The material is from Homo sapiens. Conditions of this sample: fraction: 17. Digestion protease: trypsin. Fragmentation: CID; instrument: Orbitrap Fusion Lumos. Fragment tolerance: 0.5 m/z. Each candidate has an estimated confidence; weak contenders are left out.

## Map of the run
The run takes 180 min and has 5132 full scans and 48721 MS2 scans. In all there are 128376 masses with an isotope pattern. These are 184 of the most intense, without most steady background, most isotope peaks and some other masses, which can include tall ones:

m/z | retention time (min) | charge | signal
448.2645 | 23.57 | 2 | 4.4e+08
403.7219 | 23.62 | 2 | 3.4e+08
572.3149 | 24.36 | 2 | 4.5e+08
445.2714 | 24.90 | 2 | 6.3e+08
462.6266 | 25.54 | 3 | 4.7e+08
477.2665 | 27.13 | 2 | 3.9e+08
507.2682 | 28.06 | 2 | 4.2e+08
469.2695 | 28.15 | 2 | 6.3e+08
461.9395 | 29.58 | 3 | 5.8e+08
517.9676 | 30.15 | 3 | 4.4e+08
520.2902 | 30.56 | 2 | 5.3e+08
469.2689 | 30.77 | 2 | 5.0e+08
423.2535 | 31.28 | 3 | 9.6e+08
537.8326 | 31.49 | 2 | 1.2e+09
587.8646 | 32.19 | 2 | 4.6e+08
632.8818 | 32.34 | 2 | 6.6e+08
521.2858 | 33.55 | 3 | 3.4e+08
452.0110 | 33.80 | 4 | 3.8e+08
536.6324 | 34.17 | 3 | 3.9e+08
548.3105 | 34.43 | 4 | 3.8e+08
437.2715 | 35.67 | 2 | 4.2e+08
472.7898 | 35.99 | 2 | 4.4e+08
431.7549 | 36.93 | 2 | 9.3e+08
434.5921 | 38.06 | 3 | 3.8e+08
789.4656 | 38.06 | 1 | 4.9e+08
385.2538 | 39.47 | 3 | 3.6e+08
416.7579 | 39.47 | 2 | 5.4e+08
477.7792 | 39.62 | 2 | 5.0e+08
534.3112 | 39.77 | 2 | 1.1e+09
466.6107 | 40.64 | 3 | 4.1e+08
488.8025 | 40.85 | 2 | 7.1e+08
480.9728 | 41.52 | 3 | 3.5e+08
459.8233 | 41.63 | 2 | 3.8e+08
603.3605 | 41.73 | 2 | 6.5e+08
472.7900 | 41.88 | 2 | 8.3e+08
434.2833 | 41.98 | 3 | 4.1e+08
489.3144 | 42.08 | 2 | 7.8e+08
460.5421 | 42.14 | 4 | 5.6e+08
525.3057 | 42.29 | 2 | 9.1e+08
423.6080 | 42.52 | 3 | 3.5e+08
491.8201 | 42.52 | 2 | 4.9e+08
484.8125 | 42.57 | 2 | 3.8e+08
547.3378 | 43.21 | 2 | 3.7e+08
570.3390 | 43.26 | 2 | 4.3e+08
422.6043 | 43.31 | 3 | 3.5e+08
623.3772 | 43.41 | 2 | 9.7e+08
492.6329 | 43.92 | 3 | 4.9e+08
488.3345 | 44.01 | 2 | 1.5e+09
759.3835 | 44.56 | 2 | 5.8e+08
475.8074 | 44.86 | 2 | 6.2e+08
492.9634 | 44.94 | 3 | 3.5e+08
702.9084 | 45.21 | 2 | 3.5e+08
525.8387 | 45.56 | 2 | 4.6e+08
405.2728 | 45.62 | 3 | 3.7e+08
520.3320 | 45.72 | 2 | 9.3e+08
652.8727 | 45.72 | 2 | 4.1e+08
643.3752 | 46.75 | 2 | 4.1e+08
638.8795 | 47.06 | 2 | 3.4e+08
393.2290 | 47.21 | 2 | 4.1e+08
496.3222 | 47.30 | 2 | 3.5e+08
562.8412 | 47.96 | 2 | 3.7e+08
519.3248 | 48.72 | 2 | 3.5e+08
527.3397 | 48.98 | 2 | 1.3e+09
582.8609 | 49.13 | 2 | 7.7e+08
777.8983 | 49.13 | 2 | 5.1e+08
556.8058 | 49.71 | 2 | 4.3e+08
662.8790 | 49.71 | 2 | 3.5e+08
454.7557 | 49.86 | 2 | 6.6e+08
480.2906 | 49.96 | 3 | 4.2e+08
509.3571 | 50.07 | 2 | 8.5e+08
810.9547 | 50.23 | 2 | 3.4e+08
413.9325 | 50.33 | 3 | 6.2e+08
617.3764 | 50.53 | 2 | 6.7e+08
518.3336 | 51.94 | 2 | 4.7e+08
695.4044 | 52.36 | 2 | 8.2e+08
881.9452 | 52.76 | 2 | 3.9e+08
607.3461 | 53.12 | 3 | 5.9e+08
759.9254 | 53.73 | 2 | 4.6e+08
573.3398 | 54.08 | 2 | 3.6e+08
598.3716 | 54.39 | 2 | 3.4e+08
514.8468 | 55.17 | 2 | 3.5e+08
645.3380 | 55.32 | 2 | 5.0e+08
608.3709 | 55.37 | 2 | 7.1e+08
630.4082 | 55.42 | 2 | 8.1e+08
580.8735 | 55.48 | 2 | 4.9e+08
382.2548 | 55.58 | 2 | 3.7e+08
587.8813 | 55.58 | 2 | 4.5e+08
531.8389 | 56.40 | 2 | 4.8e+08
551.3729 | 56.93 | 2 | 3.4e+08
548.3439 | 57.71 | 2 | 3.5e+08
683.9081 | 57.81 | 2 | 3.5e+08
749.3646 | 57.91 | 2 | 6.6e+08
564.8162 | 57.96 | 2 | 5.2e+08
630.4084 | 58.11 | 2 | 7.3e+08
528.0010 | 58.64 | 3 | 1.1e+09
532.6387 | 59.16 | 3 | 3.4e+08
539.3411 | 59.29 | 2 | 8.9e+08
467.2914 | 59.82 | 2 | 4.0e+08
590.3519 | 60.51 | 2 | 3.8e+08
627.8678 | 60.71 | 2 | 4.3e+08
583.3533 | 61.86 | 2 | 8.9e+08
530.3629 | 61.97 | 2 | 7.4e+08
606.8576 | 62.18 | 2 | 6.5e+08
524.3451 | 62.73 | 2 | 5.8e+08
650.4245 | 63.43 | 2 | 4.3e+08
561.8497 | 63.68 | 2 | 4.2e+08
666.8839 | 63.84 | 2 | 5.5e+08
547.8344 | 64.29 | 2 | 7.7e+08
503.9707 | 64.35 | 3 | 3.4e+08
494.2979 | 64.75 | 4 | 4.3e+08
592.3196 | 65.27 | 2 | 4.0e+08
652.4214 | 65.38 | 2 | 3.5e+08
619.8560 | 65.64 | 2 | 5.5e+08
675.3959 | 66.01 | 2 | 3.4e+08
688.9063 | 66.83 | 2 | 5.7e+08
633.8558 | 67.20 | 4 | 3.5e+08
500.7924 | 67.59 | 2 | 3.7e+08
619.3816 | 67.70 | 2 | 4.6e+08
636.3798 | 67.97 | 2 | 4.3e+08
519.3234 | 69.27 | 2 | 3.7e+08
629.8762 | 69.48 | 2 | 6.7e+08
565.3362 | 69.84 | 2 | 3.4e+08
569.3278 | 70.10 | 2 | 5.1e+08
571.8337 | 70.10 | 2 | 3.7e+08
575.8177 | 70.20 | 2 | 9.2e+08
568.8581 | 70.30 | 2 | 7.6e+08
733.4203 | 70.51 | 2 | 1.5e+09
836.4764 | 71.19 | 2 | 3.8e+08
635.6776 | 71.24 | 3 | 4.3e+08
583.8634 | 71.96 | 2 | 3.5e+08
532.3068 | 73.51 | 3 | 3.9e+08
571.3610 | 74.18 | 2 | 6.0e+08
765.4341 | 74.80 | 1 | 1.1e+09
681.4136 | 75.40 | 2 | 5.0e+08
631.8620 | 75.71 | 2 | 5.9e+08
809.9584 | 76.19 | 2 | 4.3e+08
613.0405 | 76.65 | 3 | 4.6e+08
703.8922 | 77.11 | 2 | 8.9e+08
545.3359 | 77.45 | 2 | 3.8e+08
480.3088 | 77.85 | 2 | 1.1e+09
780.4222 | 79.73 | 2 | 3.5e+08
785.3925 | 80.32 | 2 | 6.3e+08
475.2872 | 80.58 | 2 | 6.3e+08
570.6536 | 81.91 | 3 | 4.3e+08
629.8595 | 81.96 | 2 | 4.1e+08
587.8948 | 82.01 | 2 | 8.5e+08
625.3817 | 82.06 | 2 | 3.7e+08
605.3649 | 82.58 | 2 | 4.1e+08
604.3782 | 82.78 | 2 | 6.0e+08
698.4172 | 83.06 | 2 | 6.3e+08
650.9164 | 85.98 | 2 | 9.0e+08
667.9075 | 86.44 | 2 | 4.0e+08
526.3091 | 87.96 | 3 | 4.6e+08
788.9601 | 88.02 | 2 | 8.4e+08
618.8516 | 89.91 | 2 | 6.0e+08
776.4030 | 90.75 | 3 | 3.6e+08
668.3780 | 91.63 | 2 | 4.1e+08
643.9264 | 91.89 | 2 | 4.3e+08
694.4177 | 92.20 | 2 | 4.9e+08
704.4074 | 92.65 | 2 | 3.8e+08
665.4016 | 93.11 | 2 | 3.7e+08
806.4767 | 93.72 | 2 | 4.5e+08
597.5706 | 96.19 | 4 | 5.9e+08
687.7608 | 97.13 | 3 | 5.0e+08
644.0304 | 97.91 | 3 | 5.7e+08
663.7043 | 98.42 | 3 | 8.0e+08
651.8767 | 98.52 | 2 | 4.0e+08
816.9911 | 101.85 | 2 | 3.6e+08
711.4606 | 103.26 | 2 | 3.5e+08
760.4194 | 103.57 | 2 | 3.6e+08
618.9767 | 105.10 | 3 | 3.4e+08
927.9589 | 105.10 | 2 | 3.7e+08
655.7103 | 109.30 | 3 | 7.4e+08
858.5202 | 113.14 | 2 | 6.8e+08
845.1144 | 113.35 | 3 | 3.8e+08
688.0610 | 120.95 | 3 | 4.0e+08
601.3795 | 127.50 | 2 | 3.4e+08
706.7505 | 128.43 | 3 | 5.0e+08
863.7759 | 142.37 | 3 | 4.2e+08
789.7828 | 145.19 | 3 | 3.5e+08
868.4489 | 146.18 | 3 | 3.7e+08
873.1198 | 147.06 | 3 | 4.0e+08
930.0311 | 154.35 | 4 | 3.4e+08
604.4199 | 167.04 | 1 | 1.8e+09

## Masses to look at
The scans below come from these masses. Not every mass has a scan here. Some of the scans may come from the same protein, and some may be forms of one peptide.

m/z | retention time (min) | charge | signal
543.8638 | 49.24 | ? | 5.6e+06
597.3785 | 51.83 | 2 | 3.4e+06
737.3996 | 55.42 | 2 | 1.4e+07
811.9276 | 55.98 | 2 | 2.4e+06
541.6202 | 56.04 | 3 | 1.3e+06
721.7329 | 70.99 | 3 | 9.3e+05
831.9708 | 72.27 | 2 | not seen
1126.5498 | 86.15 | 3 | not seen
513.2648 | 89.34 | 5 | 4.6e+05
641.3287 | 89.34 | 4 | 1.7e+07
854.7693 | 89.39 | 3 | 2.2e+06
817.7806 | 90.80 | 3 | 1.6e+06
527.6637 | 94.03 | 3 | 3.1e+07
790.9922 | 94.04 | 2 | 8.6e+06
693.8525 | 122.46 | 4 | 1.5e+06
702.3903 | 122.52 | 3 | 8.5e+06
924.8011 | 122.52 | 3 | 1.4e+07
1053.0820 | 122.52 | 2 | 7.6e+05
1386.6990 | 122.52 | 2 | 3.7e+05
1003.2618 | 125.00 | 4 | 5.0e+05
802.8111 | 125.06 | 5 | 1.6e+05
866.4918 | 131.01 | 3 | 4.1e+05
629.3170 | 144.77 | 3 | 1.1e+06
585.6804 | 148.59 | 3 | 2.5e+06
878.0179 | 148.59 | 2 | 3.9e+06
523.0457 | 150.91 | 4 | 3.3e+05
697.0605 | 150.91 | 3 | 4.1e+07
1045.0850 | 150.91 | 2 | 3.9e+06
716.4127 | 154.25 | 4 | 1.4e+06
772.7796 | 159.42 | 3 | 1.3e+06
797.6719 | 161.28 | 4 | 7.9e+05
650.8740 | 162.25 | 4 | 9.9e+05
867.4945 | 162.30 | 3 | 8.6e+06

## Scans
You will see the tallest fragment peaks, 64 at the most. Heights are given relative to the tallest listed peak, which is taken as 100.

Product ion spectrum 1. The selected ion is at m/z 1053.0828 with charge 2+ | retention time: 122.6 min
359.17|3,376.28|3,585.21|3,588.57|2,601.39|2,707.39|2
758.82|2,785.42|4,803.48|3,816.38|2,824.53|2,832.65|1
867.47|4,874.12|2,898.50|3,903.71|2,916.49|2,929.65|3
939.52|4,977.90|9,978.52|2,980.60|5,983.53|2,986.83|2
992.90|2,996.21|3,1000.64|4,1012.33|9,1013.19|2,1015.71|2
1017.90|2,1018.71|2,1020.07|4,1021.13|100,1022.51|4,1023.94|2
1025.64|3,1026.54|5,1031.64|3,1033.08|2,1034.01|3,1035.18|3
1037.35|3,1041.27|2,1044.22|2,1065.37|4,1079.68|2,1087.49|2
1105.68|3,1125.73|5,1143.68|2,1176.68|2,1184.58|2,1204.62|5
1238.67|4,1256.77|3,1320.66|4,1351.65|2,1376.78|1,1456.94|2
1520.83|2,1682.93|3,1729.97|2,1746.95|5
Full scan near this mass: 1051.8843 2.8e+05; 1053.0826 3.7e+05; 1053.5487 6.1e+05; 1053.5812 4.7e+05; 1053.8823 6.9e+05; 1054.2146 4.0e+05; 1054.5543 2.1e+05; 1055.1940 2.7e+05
Putative peptide: [TMT6plex]-EPESILQVLSQM[Oxidation]EK[TMT6plex] [confident]
From: Aspartate aminotransferase, cytoplasmic (GOT1, P17174)
Peaks accounted for: 359.17 b(1)+; 376.28 y(1)+; 585.21 b(3)+; 785.42 b(5)+; 867.47 y(5)+; 874.12 y(13)++; 898.50 b(6)+; 980.60 y(6)+; 1026.54 b(7)+; 1044.22 p-H2O++; 1079.68 y(7)+; 1125.73 b(8)+; 1238.67 b(9)+; 1320.66 y(9)+; 1746.95 y(13)+

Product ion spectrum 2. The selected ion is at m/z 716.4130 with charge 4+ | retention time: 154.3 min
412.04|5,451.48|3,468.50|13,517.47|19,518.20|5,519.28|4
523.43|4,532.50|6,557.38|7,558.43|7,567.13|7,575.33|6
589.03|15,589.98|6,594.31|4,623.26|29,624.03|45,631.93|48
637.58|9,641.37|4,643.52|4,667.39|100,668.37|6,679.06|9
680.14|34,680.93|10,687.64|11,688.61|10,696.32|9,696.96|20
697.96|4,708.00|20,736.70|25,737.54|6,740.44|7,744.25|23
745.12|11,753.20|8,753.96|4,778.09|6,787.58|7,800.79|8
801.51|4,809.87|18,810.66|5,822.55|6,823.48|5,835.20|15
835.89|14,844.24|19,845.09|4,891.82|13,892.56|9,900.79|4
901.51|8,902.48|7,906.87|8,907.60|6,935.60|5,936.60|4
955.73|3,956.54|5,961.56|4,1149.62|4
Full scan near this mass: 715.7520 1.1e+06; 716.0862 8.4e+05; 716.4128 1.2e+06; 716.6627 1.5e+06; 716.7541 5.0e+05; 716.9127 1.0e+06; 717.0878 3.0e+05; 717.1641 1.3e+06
Putative peptide: [TMT6plex]-FFLQGIQLNTILPDARDPAFK[TMT6plex] [confident]
From: Lysosome-associated membrane glycoprotein 1 (LAMP1, P11279)
Peaks accounted for: 468.50 b(6)++; 517.47 y(7)++; 523.43 y(2)+; 589.03 b(8)++; 594.31 y(3)+; 623.26 y(9)++; 637.58 b(3)+ or y(15)-H2O+++; 680.14 y(10)++; 687.64 b(10)-H2O++; 696.32 b(10)++; 736.70 y(11)++; 809.87 b(12)++; 822.55 b(5)+; 835.20 y(13)-H2O++; 844.24 y(13)++; 935.60 b(6)+

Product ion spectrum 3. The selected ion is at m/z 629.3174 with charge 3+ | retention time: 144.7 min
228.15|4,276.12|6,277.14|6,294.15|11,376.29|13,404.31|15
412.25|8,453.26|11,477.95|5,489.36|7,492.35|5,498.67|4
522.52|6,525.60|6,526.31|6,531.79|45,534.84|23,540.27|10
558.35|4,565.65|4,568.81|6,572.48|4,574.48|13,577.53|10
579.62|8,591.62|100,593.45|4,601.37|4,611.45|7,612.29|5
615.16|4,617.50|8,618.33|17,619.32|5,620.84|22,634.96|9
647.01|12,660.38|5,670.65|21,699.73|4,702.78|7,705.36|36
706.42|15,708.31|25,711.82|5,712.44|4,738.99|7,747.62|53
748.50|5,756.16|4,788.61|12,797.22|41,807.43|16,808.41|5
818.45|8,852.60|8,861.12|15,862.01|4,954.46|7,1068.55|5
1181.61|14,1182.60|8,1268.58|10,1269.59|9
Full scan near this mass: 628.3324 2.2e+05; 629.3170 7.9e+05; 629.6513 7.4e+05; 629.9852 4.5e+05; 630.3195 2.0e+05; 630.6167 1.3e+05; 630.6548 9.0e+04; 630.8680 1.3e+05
Putative peptide: [TMT6plex]-FDPAM[Oxidation]FNISPGAVQF [probable]
From: NudC domain-containing protein 3 (NUDCD3, Q8IVD9)
Peaks accounted for: 276.12 y(2)-H2O+; 277.14 y(2)-NH3+; 294.15 y(2)+; 376.29 y(3)-NH3+; 404.31 b(5)++; 492.35 b(2)+; 534.84 b(7)++; 591.62 b(8)++; 601.37 y(6)-NH3+; 618.33 y(6)+; 619.32 y(6)+ M+1; 634.96 b(9)++; 660.38 b(4)+; 705.36 y(7)+; 706.42 y(7)+ M+1; 711.82 b(11)++; 747.62 b(12)++; 797.22 b(13)++; 807.43 b(5)+; 808.41 b(5)+ M+1; 818.45 y(8)+; 861.12 b(14)++; 954.46 b(6)+; 1068.55 b(7)+; 1181.61 b(8)+; 1182.60 b(8)+ M+1; 1268.58 b(9)+; 1269.59 b(9)+ M+1

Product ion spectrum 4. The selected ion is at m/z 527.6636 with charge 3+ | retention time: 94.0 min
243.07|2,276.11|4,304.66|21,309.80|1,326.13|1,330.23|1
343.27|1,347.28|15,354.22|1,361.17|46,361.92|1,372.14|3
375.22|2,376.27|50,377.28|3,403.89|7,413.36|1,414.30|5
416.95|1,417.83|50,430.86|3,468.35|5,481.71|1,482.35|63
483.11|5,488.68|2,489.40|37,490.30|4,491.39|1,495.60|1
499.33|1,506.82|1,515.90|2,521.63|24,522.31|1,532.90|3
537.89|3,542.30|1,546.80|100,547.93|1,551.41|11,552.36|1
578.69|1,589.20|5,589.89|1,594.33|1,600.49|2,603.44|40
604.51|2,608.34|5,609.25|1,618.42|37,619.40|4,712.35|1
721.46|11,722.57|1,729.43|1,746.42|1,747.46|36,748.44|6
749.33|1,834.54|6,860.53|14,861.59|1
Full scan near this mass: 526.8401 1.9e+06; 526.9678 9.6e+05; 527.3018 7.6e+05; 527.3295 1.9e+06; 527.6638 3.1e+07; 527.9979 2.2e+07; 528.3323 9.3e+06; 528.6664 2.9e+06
Putative peptide: [TMT6plex]-LAHGLLEELK[TMT6plex] [confident]
From: Stalled ribosome sensor GCN1 (GCN1, Q92616)
Peaks accounted for: 276.11 b(3)++; 304.66 b(4)++; 361.17 b(5)++; 376.27 y(1)+; 377.28 y(1)+ M+1; 414.30 b(2)+; 417.83 b(6)++; 430.86 y(5)++; 482.35 b(7)++; 489.40 y(2)+; 490.30 y(2)+ M+1; 515.90 y(7)++; 521.63 p-H2O+++; 537.89 b(8)-H2O++; 546.80 b(8)++; 551.41 b(3)+; 552.36 b(3)+ M+1; 603.44 b(9)++; 608.34 b(4)+; 609.25 b(4)+ M+1; 618.42 y(3)+; 619.40 y(3)+ M+1; 721.46 b(5)+; 722.57 b(5)+ M+1; 747.46 y(4)+; 748.44 y(4)+ M+1; 834.54 b(6)+; 860.53 y(5)+; 861.59 y(5)+ M+1

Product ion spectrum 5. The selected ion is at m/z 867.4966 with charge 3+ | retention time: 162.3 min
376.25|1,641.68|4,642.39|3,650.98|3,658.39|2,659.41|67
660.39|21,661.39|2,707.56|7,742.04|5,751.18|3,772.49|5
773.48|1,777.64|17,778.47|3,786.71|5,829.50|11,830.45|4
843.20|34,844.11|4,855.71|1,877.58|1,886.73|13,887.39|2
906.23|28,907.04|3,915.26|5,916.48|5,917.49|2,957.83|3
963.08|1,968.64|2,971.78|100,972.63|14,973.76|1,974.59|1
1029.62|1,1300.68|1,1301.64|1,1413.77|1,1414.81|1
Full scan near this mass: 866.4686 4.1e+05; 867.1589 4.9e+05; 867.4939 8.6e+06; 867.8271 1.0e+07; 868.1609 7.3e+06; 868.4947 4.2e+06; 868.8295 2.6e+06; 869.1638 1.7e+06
Putative peptide: [TMT6plex]-IGNILDLC[Carbamidomethyl]TALSALSGIPADK[TMT6plex] [confident]
From: Ubiquitin carboxyl-terminal hydrolase 15 (USP15, Q9Y4E8)
Peaks accounted for: 659.41 y(4)+; 660.39 y(4)+ M+1; 707.56 b(11)++; 742.04 b(12)-H2O++; 751.18 b(12)++; 772.49 y(5)+; 773.48 y(5)+ M+1; 777.64 b(13)-H2O++; 786.71 b(13)++; 829.50 y(6)+; 830.45 y(6)+ M+1; 843.20 b(14)++; 886.73 b(15)++; 906.23 b(16)-H2O++; 915.26 b(16)++; 968.64 b(7)+; 971.78 b(17)++; 1413.77 b(11)+; 1414.81 b(11)+ M+1

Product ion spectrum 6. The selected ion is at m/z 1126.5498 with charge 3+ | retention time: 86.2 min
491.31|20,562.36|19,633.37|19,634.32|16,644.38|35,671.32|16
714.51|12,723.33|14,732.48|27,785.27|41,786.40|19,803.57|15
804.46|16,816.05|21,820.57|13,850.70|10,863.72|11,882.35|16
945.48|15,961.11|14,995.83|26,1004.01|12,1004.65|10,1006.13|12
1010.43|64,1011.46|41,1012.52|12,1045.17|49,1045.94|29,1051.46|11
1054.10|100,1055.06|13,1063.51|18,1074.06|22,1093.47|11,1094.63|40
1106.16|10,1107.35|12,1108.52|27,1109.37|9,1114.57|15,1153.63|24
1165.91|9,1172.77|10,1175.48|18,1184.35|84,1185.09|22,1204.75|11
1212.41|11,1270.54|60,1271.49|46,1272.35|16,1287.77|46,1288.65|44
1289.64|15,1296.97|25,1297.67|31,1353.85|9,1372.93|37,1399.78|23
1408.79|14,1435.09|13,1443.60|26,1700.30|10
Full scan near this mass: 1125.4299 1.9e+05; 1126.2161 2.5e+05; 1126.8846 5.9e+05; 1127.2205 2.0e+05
Putative peptide: [TMT6plex]-DYYNPQPYPSYEGGAGTPSGTAAAVAADK[TMT6plex] with an M+1 precursor [probable]
From: Retinoic acid-induced protein 1 (RAI1, Q7Z5J4)
Peaks accounted for: 491.31 y(2)+; 562.36 y(3)+; 633.37 y(4)+; 644.38 y(12)++; 671.32 b(3)+; 714.51 y(14)-H2O++ or y(5)-H2O+; 723.33 y(14)++; 732.48 y(5)+; 785.27 b(4)+; 786.40 b(4)+ M+1; 803.57 y(6)+; 816.05 y(17)++; 882.35 b(5)+; 945.48 y(8)+; 1010.43 b(6)+; 1011.46 b(6)+ M+1; 1045.17 b(17)++ or y(21)-H2O++; 1054.10 y(21)++; 1107.35 b(7)+; 1165.91 b(20)++; 1184.35 y(23)++; 1270.54 b(8)+; 1271.49 b(8)+ M+1; 1287.77 y(12)+ or b(23)++; 1296.97 y(25)++; 1353.85 y(26)++; 1372.93 b(25)++; 1443.60 b(27)++

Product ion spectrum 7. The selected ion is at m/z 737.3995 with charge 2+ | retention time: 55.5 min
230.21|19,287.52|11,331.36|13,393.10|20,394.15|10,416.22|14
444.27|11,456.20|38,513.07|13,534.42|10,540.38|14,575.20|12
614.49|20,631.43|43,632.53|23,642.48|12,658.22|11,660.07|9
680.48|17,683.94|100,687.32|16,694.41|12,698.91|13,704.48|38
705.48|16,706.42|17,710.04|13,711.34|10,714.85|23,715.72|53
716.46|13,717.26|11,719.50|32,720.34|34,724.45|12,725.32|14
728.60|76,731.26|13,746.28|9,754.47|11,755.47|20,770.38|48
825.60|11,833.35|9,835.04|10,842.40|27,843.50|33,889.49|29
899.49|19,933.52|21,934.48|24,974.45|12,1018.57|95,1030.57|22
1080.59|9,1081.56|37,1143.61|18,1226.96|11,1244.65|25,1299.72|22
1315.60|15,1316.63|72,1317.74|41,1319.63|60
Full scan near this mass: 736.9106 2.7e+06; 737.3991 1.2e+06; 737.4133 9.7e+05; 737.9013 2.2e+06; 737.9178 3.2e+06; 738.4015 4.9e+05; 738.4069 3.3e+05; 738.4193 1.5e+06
Putative peptide: [TMT6plex]-TLMEGQEPIAR [confident]
From: Ubiquitin carboxyl-terminal hydrolase 15 (USP15, Q9Y4E8)
Peaks accounted for: 331.36 b(1)+; 444.27 b(2)+; 456.20 y(4)+; 704.48 b(4)+; 705.48 b(4)+ M+1; 728.60 p-H2O++; 770.38 y(7)+; 889.49 b(6)+; 899.49 y(8)+; 1018.57 b(7)+; 1030.57 y(9)+; 1143.61 y(10)+; 1299.72 b(10)+

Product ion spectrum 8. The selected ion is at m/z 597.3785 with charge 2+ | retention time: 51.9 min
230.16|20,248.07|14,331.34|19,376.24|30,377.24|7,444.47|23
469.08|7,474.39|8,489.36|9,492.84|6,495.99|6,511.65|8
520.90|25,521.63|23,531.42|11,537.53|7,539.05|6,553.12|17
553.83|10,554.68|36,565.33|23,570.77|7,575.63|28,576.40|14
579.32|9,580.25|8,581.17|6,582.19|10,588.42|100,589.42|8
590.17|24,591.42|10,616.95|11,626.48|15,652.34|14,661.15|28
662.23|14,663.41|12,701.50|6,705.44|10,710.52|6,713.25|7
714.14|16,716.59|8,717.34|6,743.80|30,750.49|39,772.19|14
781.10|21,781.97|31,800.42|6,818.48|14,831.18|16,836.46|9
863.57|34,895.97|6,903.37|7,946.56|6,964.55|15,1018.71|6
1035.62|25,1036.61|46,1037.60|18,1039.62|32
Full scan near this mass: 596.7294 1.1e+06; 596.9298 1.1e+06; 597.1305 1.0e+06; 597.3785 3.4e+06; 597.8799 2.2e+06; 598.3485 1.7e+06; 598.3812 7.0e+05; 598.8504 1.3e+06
Putative peptide: [TMT6plex]-TLSSSLK[TMT6plex] [confident]
From: Tetratricopeptide repeat protein 12 (TTC12, Q9H892)
Peaks accounted for: 331.34 b(1)+; 376.24 y(1)+; 377.24 y(1)+ M+1; 444.47 b(2)+; 489.36 y(2)+; 531.42 b(3)+; 588.42 p-H2O++; 705.44 b(5)+; 750.49 y(5)+; 800.42 b(6)-H2O+; 818.48 b(6)+; 863.57 y(6)+

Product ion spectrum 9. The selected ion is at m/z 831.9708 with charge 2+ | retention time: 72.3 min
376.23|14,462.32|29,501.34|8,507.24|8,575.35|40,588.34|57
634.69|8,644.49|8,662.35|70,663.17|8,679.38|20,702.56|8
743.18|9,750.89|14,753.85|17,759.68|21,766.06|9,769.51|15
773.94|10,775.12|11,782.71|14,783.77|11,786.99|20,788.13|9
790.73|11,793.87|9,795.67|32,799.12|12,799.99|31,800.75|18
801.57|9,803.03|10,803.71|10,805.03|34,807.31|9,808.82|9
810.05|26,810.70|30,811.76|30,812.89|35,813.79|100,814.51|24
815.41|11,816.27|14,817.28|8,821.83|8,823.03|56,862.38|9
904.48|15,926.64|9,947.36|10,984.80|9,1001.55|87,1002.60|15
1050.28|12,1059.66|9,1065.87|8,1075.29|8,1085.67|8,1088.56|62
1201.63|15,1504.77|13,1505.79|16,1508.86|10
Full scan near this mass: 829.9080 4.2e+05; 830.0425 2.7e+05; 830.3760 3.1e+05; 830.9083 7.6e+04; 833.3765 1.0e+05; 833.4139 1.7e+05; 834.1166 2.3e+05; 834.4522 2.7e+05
Putative peptide: [TMT6plex]-TMISPPQTAMK[TMT6plex] [confident]
From: Tetratricopeptide repeat protein 12 (TTC12, Q9H892)
Peaks accounted for: 376.23 y(1)+; 462.32 b(2)+; 501.34 y(7)++; 507.24 y(2)+; 575.35 b(3)+; 662.35 b(4)+; 663.17 b(4)+ M+1; 679.38 y(4)+; 807.31 y(5)+; 823.03 p-H2O++; 904.48 y(6)+; 1001.55 y(7)+; 1002.60 y(7)+ M+1; 1085.67 b(8)+; 1088.56 y(8)+; 1201.63 y(9)+

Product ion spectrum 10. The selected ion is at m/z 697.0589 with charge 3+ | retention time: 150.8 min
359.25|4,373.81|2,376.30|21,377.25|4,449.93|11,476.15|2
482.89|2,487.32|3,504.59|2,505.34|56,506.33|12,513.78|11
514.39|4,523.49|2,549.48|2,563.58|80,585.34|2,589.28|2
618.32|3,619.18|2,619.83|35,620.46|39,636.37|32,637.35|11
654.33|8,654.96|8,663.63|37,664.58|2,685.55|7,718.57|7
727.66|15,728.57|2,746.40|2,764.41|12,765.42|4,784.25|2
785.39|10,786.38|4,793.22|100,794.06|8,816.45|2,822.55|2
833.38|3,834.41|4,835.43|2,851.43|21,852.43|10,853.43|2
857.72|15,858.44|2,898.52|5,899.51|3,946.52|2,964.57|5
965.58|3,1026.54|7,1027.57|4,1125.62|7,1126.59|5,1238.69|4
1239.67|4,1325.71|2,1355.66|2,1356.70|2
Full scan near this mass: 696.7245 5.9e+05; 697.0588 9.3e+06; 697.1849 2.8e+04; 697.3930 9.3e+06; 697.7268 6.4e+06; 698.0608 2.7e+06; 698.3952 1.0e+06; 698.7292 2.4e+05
Against scan 1, the neutral mass is about 16.00 Da lighter. The peaks in common include scan 1's b(3)+, b(5)+, b(6)+, b(7)+, b(8)+, b(9)+ and y(1)+. Moved by the same mass: that scan's y(5)+ to 851.43, y(6)+ to 964.57.
Putative peptide: [TMT6plex]-EPESILQVLSQMEK[TMT6plex] [confident]
From: Aspartate aminotransferase, cytoplasmic (GOT1, P17174)
Peaks accounted for: 376.30 y(1)+; 377.25 y(1)+ M+1; 449.93 b(6)++; 482.89 y(6)++; 487.32 y(2)-H2O+; 505.34 y(2)+; 506.33 y(2)+ M+1; 513.78 b(7)++; 563.58 b(8)++; 585.34 b(3)+; 618.32 y(3)-H2O+; 619.83 b(9)++; 636.37 y(3)+; 637.35 y(3)+ M+1; 663.63 b(10)++; 718.57 b(11)-H2O++; 727.66 b(11)++; 764.41 y(4)+; 765.42 y(4)+ M+1; 785.39 b(5)+; 786.38 b(5)+ M+1; 793.22 b(12)++; 833.38 y(5)-H2O+; 834.41 y(5)-NH3+; 835.43 y(5)-NH3+ M+1; 851.43 y(5)+; 852.43 y(5)+ M+1; 857.72 b(13)++; 898.52 b(6)+; 899.51 b(6)+ M+1; 964.57 y(6)+; 965.58 y(6)+ M+1; 1026.54 b(7)+; 1027.57 b(7)+ M+1; 1125.62 b(8)+; 1126.59 b(8)+ M+1; 1238.69 b(9)+; 1239.67 b(9)+ M+1; 1325.71 b(10)+

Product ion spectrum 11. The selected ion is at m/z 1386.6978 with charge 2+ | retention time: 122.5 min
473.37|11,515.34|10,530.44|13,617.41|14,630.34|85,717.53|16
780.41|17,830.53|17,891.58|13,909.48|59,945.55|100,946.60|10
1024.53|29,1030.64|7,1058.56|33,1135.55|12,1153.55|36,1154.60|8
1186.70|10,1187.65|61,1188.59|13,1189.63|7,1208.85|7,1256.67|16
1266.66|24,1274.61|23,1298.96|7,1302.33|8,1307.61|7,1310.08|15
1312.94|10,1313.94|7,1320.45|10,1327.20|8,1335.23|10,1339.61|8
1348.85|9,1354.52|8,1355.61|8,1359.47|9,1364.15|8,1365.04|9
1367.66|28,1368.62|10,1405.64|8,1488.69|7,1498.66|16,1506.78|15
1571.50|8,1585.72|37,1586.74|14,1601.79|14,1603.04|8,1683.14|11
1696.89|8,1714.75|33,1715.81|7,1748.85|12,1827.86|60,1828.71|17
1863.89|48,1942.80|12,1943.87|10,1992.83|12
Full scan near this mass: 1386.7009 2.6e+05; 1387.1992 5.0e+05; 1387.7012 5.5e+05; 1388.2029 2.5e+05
Putative peptide: [TMT6plex]-SVVDSLDIESMTIEDEYSGPK[TMT6plex] [confident]
From: Serine/threonine-protein phosphatase 5 (PPP5C, P53041)
Peaks accounted for: 473.37 y(2)+; 515.34 b(3)+; 530.44 y(3)+; 617.41 y(4)+; 630.34 b(4)+; 717.53 b(5)+; 780.41 y(5)+; 830.53 b(6)+; 909.48 y(6)+; 945.55 b(7)+; 946.60 b(7)+ M+1; 1024.53 y(7)+; 1030.64 a(8)+; 1058.56 b(8)+; 1135.55 y(8)-H2O+; 1153.55 y(8)+; 1154.60 y(8)+ M+1; 1187.65 b(9)+; 1188.59 b(9)+ M+1; 1256.67 b(10)-H2O+; 1266.66 y(9)+; 1274.61 b(10)+; 1367.66 y(10)+; 1368.62 y(10)+ M+1; 1405.64 b(11)+; 1488.69 b(12)-H2O+; 1498.66 y(11)+; 1506.78 b(12)+; 1585.72 y(12)+; 1586.74 y(12)+ M+1; 1601.79 b(13)-H2O+; 1696.89 y(13)-H2O+; 1714.75 y(13)+; 1715.81 y(13)+ M+1; 1748.85 b(14)+; 1827.86 y(14)+; 1828.71 y(14)+ M+1; 1863.89 b(15)+; 1942.80 y(15)+; 1943.87 y(15)+ M+1; 1992.83 b(16)+

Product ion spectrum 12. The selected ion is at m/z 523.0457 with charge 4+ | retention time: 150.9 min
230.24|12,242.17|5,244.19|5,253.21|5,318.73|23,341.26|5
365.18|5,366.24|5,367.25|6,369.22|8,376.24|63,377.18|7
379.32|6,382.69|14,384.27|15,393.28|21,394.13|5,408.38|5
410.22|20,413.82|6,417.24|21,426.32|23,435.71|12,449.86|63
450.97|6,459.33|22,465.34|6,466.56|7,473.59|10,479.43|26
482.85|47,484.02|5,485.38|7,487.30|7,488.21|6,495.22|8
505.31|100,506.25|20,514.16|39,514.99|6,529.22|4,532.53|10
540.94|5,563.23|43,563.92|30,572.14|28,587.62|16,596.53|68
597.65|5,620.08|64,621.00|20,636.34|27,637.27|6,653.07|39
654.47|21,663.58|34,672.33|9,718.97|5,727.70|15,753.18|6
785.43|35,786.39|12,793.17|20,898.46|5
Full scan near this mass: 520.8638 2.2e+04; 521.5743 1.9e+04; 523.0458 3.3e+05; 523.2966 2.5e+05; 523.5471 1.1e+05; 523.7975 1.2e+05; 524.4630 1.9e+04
Same neutral mass as scan 10, at another charge and at about the same time. Recurring here: scan 10's b(9)++, b(10)++, b(11)++, b(12)++, y(1)+, y(2)+, y(3)+ and y(6)++.
Putative peptide: [TMT6plex]-EPESILQVLSQMEK[TMT6plex] [confident]
From: Aspartate aminotransferase, cytoplasmic (GOT1, P17174)
Peaks accounted for: 253.21 y(2)++; 318.73 y(3)++; 376.24 y(1)+; 377.18 y(1)+ M+1; 382.69 y(4)++; 426.32 y(5)++; 482.85 y(6)++; 487.30 y(2)-H2O+; 505.31 y(2)+; 506.25 y(2)+ M+1; 514.16 b(7)++; 532.53 y(7)++; 563.23 b(8)++; 596.53 y(8)++; 620.08 b(9)++; 636.34 y(3)+; 637.27 y(3)+ M+1; 653.07 y(9)++; 654.47 b(10)-H2O++ or b(4)-H2O+; 663.58 b(10)++; 672.33 b(4)+; 727.70 b(11)++; 753.18 y(11)++; 785.43 b(5)+; 786.39 b(5)+ M+1; 793.17 b(12)++; 898.46 b(6)+

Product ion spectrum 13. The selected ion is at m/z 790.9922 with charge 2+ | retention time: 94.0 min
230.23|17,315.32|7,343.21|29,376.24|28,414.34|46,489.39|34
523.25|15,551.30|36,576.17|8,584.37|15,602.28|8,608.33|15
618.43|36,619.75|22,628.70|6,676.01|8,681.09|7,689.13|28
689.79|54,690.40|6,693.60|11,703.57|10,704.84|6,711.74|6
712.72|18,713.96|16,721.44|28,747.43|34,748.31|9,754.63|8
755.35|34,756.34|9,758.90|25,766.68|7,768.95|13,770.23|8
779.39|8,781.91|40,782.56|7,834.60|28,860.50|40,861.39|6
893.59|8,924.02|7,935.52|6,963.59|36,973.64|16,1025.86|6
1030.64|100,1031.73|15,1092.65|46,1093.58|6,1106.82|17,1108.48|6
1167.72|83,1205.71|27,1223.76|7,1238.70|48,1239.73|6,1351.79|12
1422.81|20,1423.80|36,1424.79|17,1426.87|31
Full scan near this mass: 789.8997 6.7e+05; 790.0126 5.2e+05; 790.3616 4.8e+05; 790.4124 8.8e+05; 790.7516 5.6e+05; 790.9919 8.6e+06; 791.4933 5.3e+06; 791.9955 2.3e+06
Same neutral mass as scan 4, in a different charge state and at about the same time. Shared peaks include scan 4's b(4)+, b(5)+, b(6)+, y(1)+, y(2)+, y(3)+, y(4)+ and y(5)+.
Putative peptide: [TMT6plex]-LAHGLLEELK[TMT6plex] [confident]
From: Stalled ribosome sensor GCN1 (GCN1, Q92616)
Peaks accounted for: 315.32 a(1)+; 343.21 b(1)+; 376.24 y(1)+; 414.34 b(2)+; 489.39 y(2)+; 523.25 a(3)+; 551.30 b(3)+; 584.37 y(8)++; 608.33 b(4)+; 618.43 y(3)+; 619.75 y(9)++; 721.44 b(5)+; 747.43 y(4)+; 748.31 y(4)+ M+1; 781.91 p-H2O++; 834.60 b(6)+; 860.50 y(5)+; 861.39 y(5)+ M+1; 935.52 a(7)+; 963.59 b(7)+; 973.64 y(6)+; 1030.64 y(7)+; 1031.73 y(7)+ M+1; 1092.65 b(8)+; 1093.58 b(8)+ M+1; 1167.72 y(8)+; 1205.71 b(9)+; 1238.70 y(9)+; 1239.73 y(9)+ M+1

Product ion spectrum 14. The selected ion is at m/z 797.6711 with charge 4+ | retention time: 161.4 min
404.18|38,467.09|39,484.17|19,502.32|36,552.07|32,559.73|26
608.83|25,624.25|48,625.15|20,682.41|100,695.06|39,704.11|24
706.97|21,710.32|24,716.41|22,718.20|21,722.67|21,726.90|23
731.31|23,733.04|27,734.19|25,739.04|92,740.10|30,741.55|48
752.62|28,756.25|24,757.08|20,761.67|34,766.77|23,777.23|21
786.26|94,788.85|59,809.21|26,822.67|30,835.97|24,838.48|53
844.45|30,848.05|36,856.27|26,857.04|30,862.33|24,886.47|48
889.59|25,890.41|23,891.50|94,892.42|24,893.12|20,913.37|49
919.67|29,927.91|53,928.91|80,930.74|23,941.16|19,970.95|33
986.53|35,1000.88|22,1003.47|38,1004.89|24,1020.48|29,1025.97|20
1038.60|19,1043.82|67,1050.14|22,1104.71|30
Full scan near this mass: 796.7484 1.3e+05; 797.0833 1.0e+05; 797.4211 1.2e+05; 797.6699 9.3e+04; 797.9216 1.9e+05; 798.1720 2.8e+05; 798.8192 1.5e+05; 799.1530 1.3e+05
Putative peptide: [TMT6plex]-VFTPEEAVNFILSC[Trioxidation]LEDEK[TMT6plex]IQTR [likely]
From: Integrin-linked kinase-associated serine/threonine phosphatase 2C (ILKAP, Q9H0C8), if the peptide is right
Peaks accounted for: 404.18 y(3)+; 739.04 b(11)++; 913.37 y(13)++; 970.95 b(15)++; 986.53 y(14)++; 1003.47 y(6)+ or b(7)+; 1043.82 y(15)++

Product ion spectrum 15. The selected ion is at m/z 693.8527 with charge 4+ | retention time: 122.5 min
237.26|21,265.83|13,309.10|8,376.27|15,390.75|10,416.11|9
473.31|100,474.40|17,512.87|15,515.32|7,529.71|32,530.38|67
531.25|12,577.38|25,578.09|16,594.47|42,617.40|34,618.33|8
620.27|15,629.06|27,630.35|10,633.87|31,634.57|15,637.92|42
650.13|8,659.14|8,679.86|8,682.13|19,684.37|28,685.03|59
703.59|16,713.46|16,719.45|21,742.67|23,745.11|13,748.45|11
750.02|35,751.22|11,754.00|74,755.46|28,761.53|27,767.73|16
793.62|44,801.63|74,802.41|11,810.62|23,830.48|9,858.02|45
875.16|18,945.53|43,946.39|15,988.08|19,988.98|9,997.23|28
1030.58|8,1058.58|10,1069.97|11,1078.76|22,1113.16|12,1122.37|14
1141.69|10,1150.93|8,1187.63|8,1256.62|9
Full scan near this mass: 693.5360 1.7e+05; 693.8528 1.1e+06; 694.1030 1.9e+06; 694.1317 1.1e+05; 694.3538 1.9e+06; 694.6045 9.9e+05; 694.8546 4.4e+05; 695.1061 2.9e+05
The same neutral mass as scan 11, at another charge and at about the same time. Shared peaks include scan 11's b(4)+, b(6)+, b(7)+, b(8)+, b(9)+, y(2)+, y(3)+ and y(4)+.
Putative peptide: [TMT6plex]-SVVDSLDIESMTIEDEYSGPK[TMT6plex] [confident]
From: Serine/threonine-protein phosphatase 5 (PPP5C, P53041)
Peaks accounted for: 237.26 y(2)++; 265.83 y(3)++; 309.10 y(4)++; 376.27 y(1)+; 390.75 y(5)++; 416.11 b(2)+ or b(6)++; 473.31 y(2)+; 474.40 y(2)+ M+1; 512.87 y(7)++; 515.32 b(3)+; 530.38 y(3)+; 531.25 y(3)+ M+1; 577.38 y(8)++; 594.47 b(9)++; 617.40 y(4)+; 618.33 y(4)+ M+1; 629.06 b(10)-H2O++; 630.35 b(4)+; 633.87 y(9)++; 637.92 b(10)++; 684.37 y(10)++; 703.59 b(11)++; 745.11 b(12)-H2O++; 750.02 y(11)++; 754.00 b(12)++; 793.62 y(12)++; 801.63 b(13)-H2O++; 810.62 b(13)++; 830.48 b(6)+; 858.02 y(13)++; 875.16 b(14)++; 945.53 b(7)+; 946.39 b(7)+ M+1; 988.08 b(16)-H2O++; 997.23 b(16)++; 1030.58 a(8)+; 1058.58 b(8)+; 1078.76 b(17)++; 1113.16 b(18)-H2O++; 1122.37 b(18)++; 1141.69 b(19)-H2O++; 1150.93 b(19)++; 1187.63 b(9)+

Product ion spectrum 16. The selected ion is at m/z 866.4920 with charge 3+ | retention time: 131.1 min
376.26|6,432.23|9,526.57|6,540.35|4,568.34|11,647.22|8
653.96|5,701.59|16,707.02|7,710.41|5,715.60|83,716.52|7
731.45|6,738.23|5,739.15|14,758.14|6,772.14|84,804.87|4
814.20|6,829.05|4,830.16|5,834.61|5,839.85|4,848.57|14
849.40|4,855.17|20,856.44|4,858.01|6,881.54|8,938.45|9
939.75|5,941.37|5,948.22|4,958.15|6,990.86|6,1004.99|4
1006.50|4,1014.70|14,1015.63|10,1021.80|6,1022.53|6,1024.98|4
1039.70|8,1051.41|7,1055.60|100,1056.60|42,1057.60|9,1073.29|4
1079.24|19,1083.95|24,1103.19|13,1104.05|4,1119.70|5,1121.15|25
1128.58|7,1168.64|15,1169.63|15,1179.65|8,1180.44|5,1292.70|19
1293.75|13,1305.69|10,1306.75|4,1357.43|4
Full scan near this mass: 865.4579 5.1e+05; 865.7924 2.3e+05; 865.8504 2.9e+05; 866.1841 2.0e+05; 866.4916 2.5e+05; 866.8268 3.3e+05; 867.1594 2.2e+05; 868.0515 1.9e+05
Putative peptide: [TMT6plex]-QPIPSEGLQLHLPQVLADAVSR [confident]
From: Double-stranded RNA-specific editase 1 (ADARB1, P78563)
Peaks accounted for: 432.23 y(4)+; 540.35 a(3)+; 568.34 b(3)+; 715.60 b(11)++; 731.45 y(7)+; 772.14 b(12)++; 881.54 b(6)+; 938.45 b(7)+; 1055.60 y(10)+; 1056.60 y(10)+ M+1; 1083.95 b(18)++; 1168.64 y(11)+ or b(20)++; 1179.65 b(9)+; 1292.70 b(10)+; 1293.75 b(10)+ M+1; 1305.69 y(12)+; 1306.75 y(12)+ M+1

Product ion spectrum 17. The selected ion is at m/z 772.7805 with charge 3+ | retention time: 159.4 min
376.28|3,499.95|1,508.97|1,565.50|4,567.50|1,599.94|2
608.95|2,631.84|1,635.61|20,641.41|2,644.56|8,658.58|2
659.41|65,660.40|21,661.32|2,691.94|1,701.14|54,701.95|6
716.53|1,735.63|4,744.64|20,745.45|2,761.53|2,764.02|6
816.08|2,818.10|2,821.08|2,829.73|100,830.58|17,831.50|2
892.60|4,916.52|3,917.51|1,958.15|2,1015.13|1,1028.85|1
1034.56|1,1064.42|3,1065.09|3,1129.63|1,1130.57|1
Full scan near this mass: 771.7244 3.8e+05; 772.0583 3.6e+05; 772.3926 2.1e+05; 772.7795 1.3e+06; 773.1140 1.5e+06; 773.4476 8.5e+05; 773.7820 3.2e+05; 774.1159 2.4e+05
Against scan 5, this peptide measures about 284.15 Da lighter. The peaks in common include scan 5's y(4)+. Shifted by that mass, divided by the ion's charge: that scan's b(11)++ to 565.50 (b(8)++ here), b(13)++ to 644.56 (b(10)++ here), b(14)++ to 701.14 (b(11)++ here), b(15)++ to 744.64 (b(12)++ here).
Putative peptide: [TMT6plex]-ILDLC[Carbamidomethyl]TALSALSGIPADK[TMT6plex] [probable]
From: Ubiquitin carboxyl-terminal hydrolase 15 (USP15, Q9Y4E8)
Peaks accounted for: 376.28 y(1)+; 565.50 b(8)++; 599.94 b(9)-H2O++; 635.61 b(10)-H2O++; 644.56 b(10)++; 659.41 y(4)+; 660.40 y(4)+ M+1; 701.14 b(11)++; 735.63 b(12)-H2O++; 744.64 b(12)++; 764.02 b(13)-H2O++; 829.73 b(14)++ or y(6)+; 916.52 y(7)+; 917.51 y(7)+ M+1

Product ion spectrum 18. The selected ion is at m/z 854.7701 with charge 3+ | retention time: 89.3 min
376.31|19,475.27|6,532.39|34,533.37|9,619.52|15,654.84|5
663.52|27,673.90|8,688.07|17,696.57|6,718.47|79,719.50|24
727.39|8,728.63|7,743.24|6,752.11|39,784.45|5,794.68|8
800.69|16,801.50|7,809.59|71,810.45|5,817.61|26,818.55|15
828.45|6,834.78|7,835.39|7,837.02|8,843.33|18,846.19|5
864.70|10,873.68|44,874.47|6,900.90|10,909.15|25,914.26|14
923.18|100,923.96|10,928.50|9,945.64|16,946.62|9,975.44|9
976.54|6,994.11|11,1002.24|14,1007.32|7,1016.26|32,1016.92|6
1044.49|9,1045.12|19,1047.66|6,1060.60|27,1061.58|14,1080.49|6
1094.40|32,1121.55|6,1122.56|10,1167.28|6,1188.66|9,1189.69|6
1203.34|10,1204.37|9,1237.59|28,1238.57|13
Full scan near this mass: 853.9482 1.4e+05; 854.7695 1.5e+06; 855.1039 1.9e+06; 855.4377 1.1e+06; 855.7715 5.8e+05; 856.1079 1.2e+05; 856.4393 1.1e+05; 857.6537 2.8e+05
Putative peptide: [TMT6plex]-TC[Carbamidomethyl]VHTFFDHQDQVWGVK[TMT6plex] [confident]
From: Superkiller complex protein 8 (SKIC8, Q9GZS3)
Peaks accounted for: 376.31 y(1)+; 475.27 y(2)+; 532.39 y(3)+; 533.37 y(3)+ M+1; 619.52 b(8)++; 663.52 y(9)++; 688.07 b(9)++; 718.47 y(4)+; 719.50 y(4)+ M+1; 727.39 b(4)+; 752.11 b(10)++; 794.68 y(11)++; 809.59 b(11)++; 817.61 y(5)+; 818.55 y(5)+ M+1; 828.45 b(5)+; 873.68 b(12)++; 923.18 b(13)++; 945.64 y(6)+; 946.62 y(6)+ M+1; 975.44 b(6)+; 976.54 b(6)+ M+1; 1016.26 b(14)++; 1044.49 b(15)++; 1060.60 y(7)+; 1061.58 y(7)+ M+1; 1094.40 b(16)++; 1122.56 b(7)+; 1188.66 y(8)+; 1189.69 y(8)+ M+1; 1237.59 b(8)+; 1238.57 b(8)+ M+1

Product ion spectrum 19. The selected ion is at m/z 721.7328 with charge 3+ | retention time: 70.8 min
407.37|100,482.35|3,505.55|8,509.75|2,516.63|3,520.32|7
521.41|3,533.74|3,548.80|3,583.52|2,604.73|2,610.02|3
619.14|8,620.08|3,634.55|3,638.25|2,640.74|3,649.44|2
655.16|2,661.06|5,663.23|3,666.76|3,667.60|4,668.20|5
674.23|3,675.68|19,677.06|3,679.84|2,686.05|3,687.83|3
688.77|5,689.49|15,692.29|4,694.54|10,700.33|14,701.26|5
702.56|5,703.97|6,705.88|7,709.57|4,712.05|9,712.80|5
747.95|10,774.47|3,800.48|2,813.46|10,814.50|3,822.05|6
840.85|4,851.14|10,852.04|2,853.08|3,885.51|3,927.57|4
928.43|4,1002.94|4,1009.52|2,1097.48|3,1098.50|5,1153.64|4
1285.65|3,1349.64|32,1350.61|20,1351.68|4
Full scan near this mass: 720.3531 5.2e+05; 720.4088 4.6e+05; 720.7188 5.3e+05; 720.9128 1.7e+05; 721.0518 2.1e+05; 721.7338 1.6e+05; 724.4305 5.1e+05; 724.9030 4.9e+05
Putative peptide: [TMT6plex]-PPPLPPVMAGRSGGSTRTR [unlikely]; or [TMT6plex]-SGAAQGLAEVM[Oxidation]AGLGVEK[TMT6plex] with an M+1 precursor [unlikely]
More than one sequence is compatible with the scan.
Peaks accounted for under the best match: 619.14 y(12)++; 634.55 b(4)+; 822.05 y(16)++; 927.57 b(7)+

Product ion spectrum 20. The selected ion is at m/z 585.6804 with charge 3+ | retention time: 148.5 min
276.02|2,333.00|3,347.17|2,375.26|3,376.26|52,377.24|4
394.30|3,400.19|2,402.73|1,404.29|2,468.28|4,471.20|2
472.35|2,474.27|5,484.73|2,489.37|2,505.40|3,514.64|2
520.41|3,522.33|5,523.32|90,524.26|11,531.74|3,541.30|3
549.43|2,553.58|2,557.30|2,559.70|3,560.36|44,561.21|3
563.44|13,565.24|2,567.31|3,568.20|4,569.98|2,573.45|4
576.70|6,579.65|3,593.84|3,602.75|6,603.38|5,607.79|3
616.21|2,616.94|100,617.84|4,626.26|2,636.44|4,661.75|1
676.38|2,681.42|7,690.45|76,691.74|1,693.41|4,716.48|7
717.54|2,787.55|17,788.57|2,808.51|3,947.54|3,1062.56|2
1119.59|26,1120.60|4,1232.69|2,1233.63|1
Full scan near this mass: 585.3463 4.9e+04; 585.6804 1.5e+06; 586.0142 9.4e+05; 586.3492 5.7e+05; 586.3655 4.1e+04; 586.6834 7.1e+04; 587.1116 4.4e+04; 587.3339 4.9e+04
Putative peptide: [TMT6plex]-FILLAC[Carbamidomethyl]DGLFK[TMT6plex] [confident]
From: Integrin-linked kinase-associated serine/threonine phosphatase 2C (ILKAP, Q9H0C8)
Peaks accounted for: 376.26 y(1)+; 394.30 b(5)++; 472.35 b(2)-H2O+; 474.27 b(6)++; 505.40 y(2)-H2O+; 520.41 y(7)++; 523.32 y(2)+; 524.26 y(2)+ M+1; 531.74 b(7)++; 560.36 b(8)++; 603.38 b(3)+; 607.79 b(9)-H2O++; 616.94 b(9)++; 636.44 y(3)+; 693.41 y(4)+; 716.48 b(4)+; 717.54 b(4)+ M+1; 787.55 b(5)+; 788.57 b(5)+ M+1; 808.51 y(5)+; 947.54 b(6)+; 1062.56 b(7)+; 1119.59 b(8)+; 1120.60 b(8)+ M+1; 1232.69 b(9)+; 1233.63 b(9)+ M+1

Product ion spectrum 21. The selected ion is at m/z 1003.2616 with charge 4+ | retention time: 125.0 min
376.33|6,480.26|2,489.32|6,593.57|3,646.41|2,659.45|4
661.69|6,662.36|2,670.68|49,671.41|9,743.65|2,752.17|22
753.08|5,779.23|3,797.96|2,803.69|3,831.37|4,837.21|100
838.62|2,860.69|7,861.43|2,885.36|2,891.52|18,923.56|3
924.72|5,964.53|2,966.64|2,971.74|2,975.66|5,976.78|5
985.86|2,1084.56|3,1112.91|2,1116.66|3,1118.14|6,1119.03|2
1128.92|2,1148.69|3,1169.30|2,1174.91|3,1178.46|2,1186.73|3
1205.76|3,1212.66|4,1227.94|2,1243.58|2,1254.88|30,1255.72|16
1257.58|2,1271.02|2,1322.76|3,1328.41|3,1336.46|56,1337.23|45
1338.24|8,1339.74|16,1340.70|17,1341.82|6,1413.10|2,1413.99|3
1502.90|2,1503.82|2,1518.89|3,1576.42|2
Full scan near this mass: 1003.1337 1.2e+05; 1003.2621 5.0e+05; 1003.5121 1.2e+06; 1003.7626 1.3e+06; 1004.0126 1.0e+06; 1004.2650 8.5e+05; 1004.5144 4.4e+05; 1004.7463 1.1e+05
Putative peptide: [TMT6plex]-YVGFDSWDK[TMT6plex]YQM[Oxidation]GDQNVYPGPIDNSGLLK[TMT6plex] [probable]
From: Ubiquitin carboxyl-terminal hydrolase 15 (USP15, Q9Y4E8)
Peaks accounted for: 376.33 y(1)+; 489.32 y(2)+; 593.57 y(9)++; 659.45 y(4)+; 670.68 y(11)++; 752.17 y(12)++; 924.72 b(11)++; 975.66 y(7)+; 1084.56 b(7)+; 1254.88 b(17)++; 1322.76 y(11)-NH3+; 1336.46 b(18)++; 1339.74 y(11)+; 1502.90 y(12)+; 1503.82 y(12)+ M+1

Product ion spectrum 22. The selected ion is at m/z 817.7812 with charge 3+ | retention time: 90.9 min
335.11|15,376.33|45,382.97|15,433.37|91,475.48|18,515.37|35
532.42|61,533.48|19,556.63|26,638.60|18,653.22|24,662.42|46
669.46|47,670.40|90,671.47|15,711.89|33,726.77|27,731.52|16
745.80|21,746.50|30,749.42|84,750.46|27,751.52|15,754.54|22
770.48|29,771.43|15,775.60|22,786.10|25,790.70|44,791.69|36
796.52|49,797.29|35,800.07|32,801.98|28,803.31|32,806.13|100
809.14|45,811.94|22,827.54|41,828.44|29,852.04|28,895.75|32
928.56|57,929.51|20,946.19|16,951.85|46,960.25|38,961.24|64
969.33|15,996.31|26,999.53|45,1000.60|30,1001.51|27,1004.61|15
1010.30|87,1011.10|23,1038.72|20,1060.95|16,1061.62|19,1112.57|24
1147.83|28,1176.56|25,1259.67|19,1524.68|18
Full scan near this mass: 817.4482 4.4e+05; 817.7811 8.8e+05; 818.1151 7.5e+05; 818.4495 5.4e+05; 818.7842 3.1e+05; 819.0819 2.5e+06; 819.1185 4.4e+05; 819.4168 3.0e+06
Putative peptide: [TMT6plex]-TLAFSPDSQYLATGTHVGK[TMT6plex] [confident]
From: Superkiller complex protein 8 (SKIC8, Q9GZS3)
Peaks accounted for: 376.33 y(1)+; 433.37 y(2)+; 515.37 b(3)+; 532.42 y(3)+; 533.48 y(3)+ M+1; 638.60 y(10)++; 662.42 b(4)+; 669.46 y(4)+; 670.40 b(10)++; 726.77 b(11)++; 731.52 b(5)-H2O+; 745.80 y(12)++; 749.42 b(5)+; 750.46 b(5)+ M+1; 770.48 y(5)+; 771.43 y(5)+ M+1; 803.31 y(13)++; 811.94 p-H2O+++; 827.54 y(6)+; 852.04 y(14)++; 895.75 y(15)++; 928.56 y(7)+; 929.51 y(7)+ M+1; 969.33 y(16)++; 999.53 y(8)+; 1000.60 y(8)+ M+1; 1004.61 y(17)++; 1010.30 b(17)++; 1038.72 b(18)++; 1060.95 y(18)++; 1112.57 y(9)+; 1176.56 b(9)+

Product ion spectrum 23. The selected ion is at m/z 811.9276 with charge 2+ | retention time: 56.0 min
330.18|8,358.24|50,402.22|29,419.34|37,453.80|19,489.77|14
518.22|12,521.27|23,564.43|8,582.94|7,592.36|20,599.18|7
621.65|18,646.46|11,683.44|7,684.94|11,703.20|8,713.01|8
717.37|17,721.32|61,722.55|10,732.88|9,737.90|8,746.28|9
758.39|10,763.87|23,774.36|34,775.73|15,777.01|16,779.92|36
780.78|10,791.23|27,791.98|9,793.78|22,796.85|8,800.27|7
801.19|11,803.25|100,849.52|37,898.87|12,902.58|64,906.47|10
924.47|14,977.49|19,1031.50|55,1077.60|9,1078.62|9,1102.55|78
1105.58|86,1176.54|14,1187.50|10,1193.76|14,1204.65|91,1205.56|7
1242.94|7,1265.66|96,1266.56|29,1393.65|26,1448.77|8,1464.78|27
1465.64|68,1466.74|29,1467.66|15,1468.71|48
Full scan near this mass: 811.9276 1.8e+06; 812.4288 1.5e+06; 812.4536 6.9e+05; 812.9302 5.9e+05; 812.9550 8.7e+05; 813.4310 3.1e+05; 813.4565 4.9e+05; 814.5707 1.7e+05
Putative peptide: [TMT6plex]-QYAEQGAQVPFR [confident]
From: Retinoic acid-induced protein 1 (RAI1, Q7Z5J4)
Peaks accounted for: 330.18 a(1)+; 358.24 b(1)+; 402.22 y(3)-NH3+; 419.34 y(3)+; 518.22 y(4)+; 521.27 b(2)+; 564.43 a(3)+; 592.36 b(3)+; 646.46 y(5)+; 717.37 y(6)+; 721.32 b(4)+; 774.36 y(7)+; 803.25 p-H2O++; 849.52 b(5)+; 902.58 y(8)+; 906.47 b(6)+; 977.49 b(7)+; 1031.50 y(9)+; 1077.60 a(8)+; 1102.55 y(10)+; 1105.58 b(8)+; 1204.65 b(9)+; 1205.56 b(9)+ M+1; 1265.66 y(11)+; 1266.56 y(11)+ M+1; 1448.77 b(11)+

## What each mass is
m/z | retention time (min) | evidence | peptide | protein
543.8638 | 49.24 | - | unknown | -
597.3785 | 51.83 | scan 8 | [TMT6plex]-TLSSSLK[TMT6plex] | TTC12
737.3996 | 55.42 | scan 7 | [TMT6plex]-TLMEGQEPIAR | USP15
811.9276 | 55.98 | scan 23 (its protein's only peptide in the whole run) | [TMT6plex]-QYAEQGAQVPFR | RAI1 (rests on one peptide)
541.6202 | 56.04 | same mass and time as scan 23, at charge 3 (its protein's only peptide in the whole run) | [TMT6plex]-QYAEQGAQVPFR | RAI1 (rests on one peptide)
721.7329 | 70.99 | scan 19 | [TMT6plex]-PPPLPPVMAGRSGGSTRTR (only a guess) | -
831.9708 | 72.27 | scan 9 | [TMT6plex]-TMISPPQTAMK[TMT6plex] | TTC12
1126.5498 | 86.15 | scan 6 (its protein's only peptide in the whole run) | [TMT6plex]-DYYNPQPYPSYEGGAGTPSGTAAAVAADK[TMT6plex] with an M+1 precursor | RAI1 (rests on one peptide)
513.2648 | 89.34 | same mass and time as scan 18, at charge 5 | [TMT6plex]-TC[Carbamidomethyl]VHTFFDHQDQVWGVK[TMT6plex] | SKIC8
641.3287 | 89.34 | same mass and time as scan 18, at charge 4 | [TMT6plex]-TC[Carbamidomethyl]VHTFFDHQDQVWGVK[TMT6plex] | SKIC8
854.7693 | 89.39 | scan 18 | [TMT6plex]-TC[Carbamidomethyl]VHTFFDHQDQVWGVK[TMT6plex] | SKIC8
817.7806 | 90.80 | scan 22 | [TMT6plex]-TLAFSPDSQYLATGTHVGK[TMT6plex] | SKIC8
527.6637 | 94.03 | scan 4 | [TMT6plex]-LAHGLLEELK[TMT6plex] | GCN1
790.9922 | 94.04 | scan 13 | [TMT6plex]-LAHGLLEELK[TMT6plex] | GCN1
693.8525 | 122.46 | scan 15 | [TMT6plex]-SVVDSLDIESMTIEDEYSGPK[TMT6plex] | PPP5C
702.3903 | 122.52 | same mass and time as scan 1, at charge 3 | [TMT6plex]-EPESILQVLSQM[Oxidation]EK[TMT6plex] | GOT1
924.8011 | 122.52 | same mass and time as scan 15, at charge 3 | [TMT6plex]-SVVDSLDIESMTIEDEYSGPK[TMT6plex] | PPP5C
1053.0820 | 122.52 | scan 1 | [TMT6plex]-EPESILQVLSQM[Oxidation]EK[TMT6plex] | GOT1
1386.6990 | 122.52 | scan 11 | [TMT6plex]-SVVDSLDIESMTIEDEYSGPK[TMT6plex] | PPP5C
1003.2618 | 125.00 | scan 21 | [TMT6plex]-YVGFDSWDK[TMT6plex]YQM[Oxidation]GDQNVYPGPIDNSGLLK[TMT6plex] | USP15
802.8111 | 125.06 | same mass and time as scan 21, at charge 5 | [TMT6plex]-YVGFDSWDK[TMT6plex]YQM[Oxidation]GDQNVYPGPIDNSGLLK[TMT6plex] | USP15
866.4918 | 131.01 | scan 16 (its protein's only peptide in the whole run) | [TMT6plex]-QPIPSEGLQLHLPQVLADAVSR | ADARB1 (rests on one peptide)
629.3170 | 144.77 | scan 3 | [TMT6plex]-FDPAM[Oxidation]FNISPGAVQF | NUDCD3
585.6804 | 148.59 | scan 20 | [TMT6plex]-FILLAC[Carbamidomethyl]DGLFK[TMT6plex] | ILKAP
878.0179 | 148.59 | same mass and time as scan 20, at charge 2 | [TMT6plex]-FILLAC[Carbamidomethyl]DGLFK[TMT6plex] | ILKAP
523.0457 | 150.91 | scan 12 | [TMT6plex]-EPESILQVLSQMEK[TMT6plex] | GOT1
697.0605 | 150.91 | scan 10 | [TMT6plex]-EPESILQVLSQMEK[TMT6plex] | GOT1
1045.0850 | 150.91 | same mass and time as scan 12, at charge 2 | [TMT6plex]-EPESILQVLSQMEK[TMT6plex] | GOT1
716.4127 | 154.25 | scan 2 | [TMT6plex]-FFLQGIQLNTILPDARDPAFK[TMT6plex] | LAMP1
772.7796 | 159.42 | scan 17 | [TMT6plex]-ILDLC[Carbamidomethyl]TALSALSGIPADK[TMT6plex] | USP15
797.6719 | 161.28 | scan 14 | [TMT6plex]-VFTPEEAVNFILSC[Trioxidation]LEDEK[TMT6plex]IQTR (uncertain) | ILKAP, if the peptide is right
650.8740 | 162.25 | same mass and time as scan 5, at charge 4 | [TMT6plex]-IGNILDLC[Carbamidomethyl]TALSALSGIPADK[TMT6plex] | USP15
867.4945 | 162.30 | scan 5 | [TMT6plex]-IGNILDLC[Carbamidomethyl]TALSALSGIPADK[TMT6plex] | USP15

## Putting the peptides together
- Scans 5, 7, 17 and 21: 4 peptides of Ubiquitin carboxyl-terminal hydrolase 15 (USP15, Q9Y4E8). These scans cover residues 44-72, 105-115 and 499-519 of its 981 residues.
- Scans 6 and 23: 2 peptides of Retinoic acid-induced protein 1 (RAI1, Q7Z5J4). These scans cover residues 49-77 and 156-167 of its 1906 residues.
- Scans 8 and 9: 2 peptides of Tetratricopeptide repeat protein 12 (TTC12, Q9H892). These scans cover residues 64-74 and 547-553 of its 705 residues.
- Scans 18 and 22: 2 peptides of Superkiller complex protein 8 (SKIC8, Q9GZS3). These scans cover residues 111-129 and 265-281 of its 305 residues.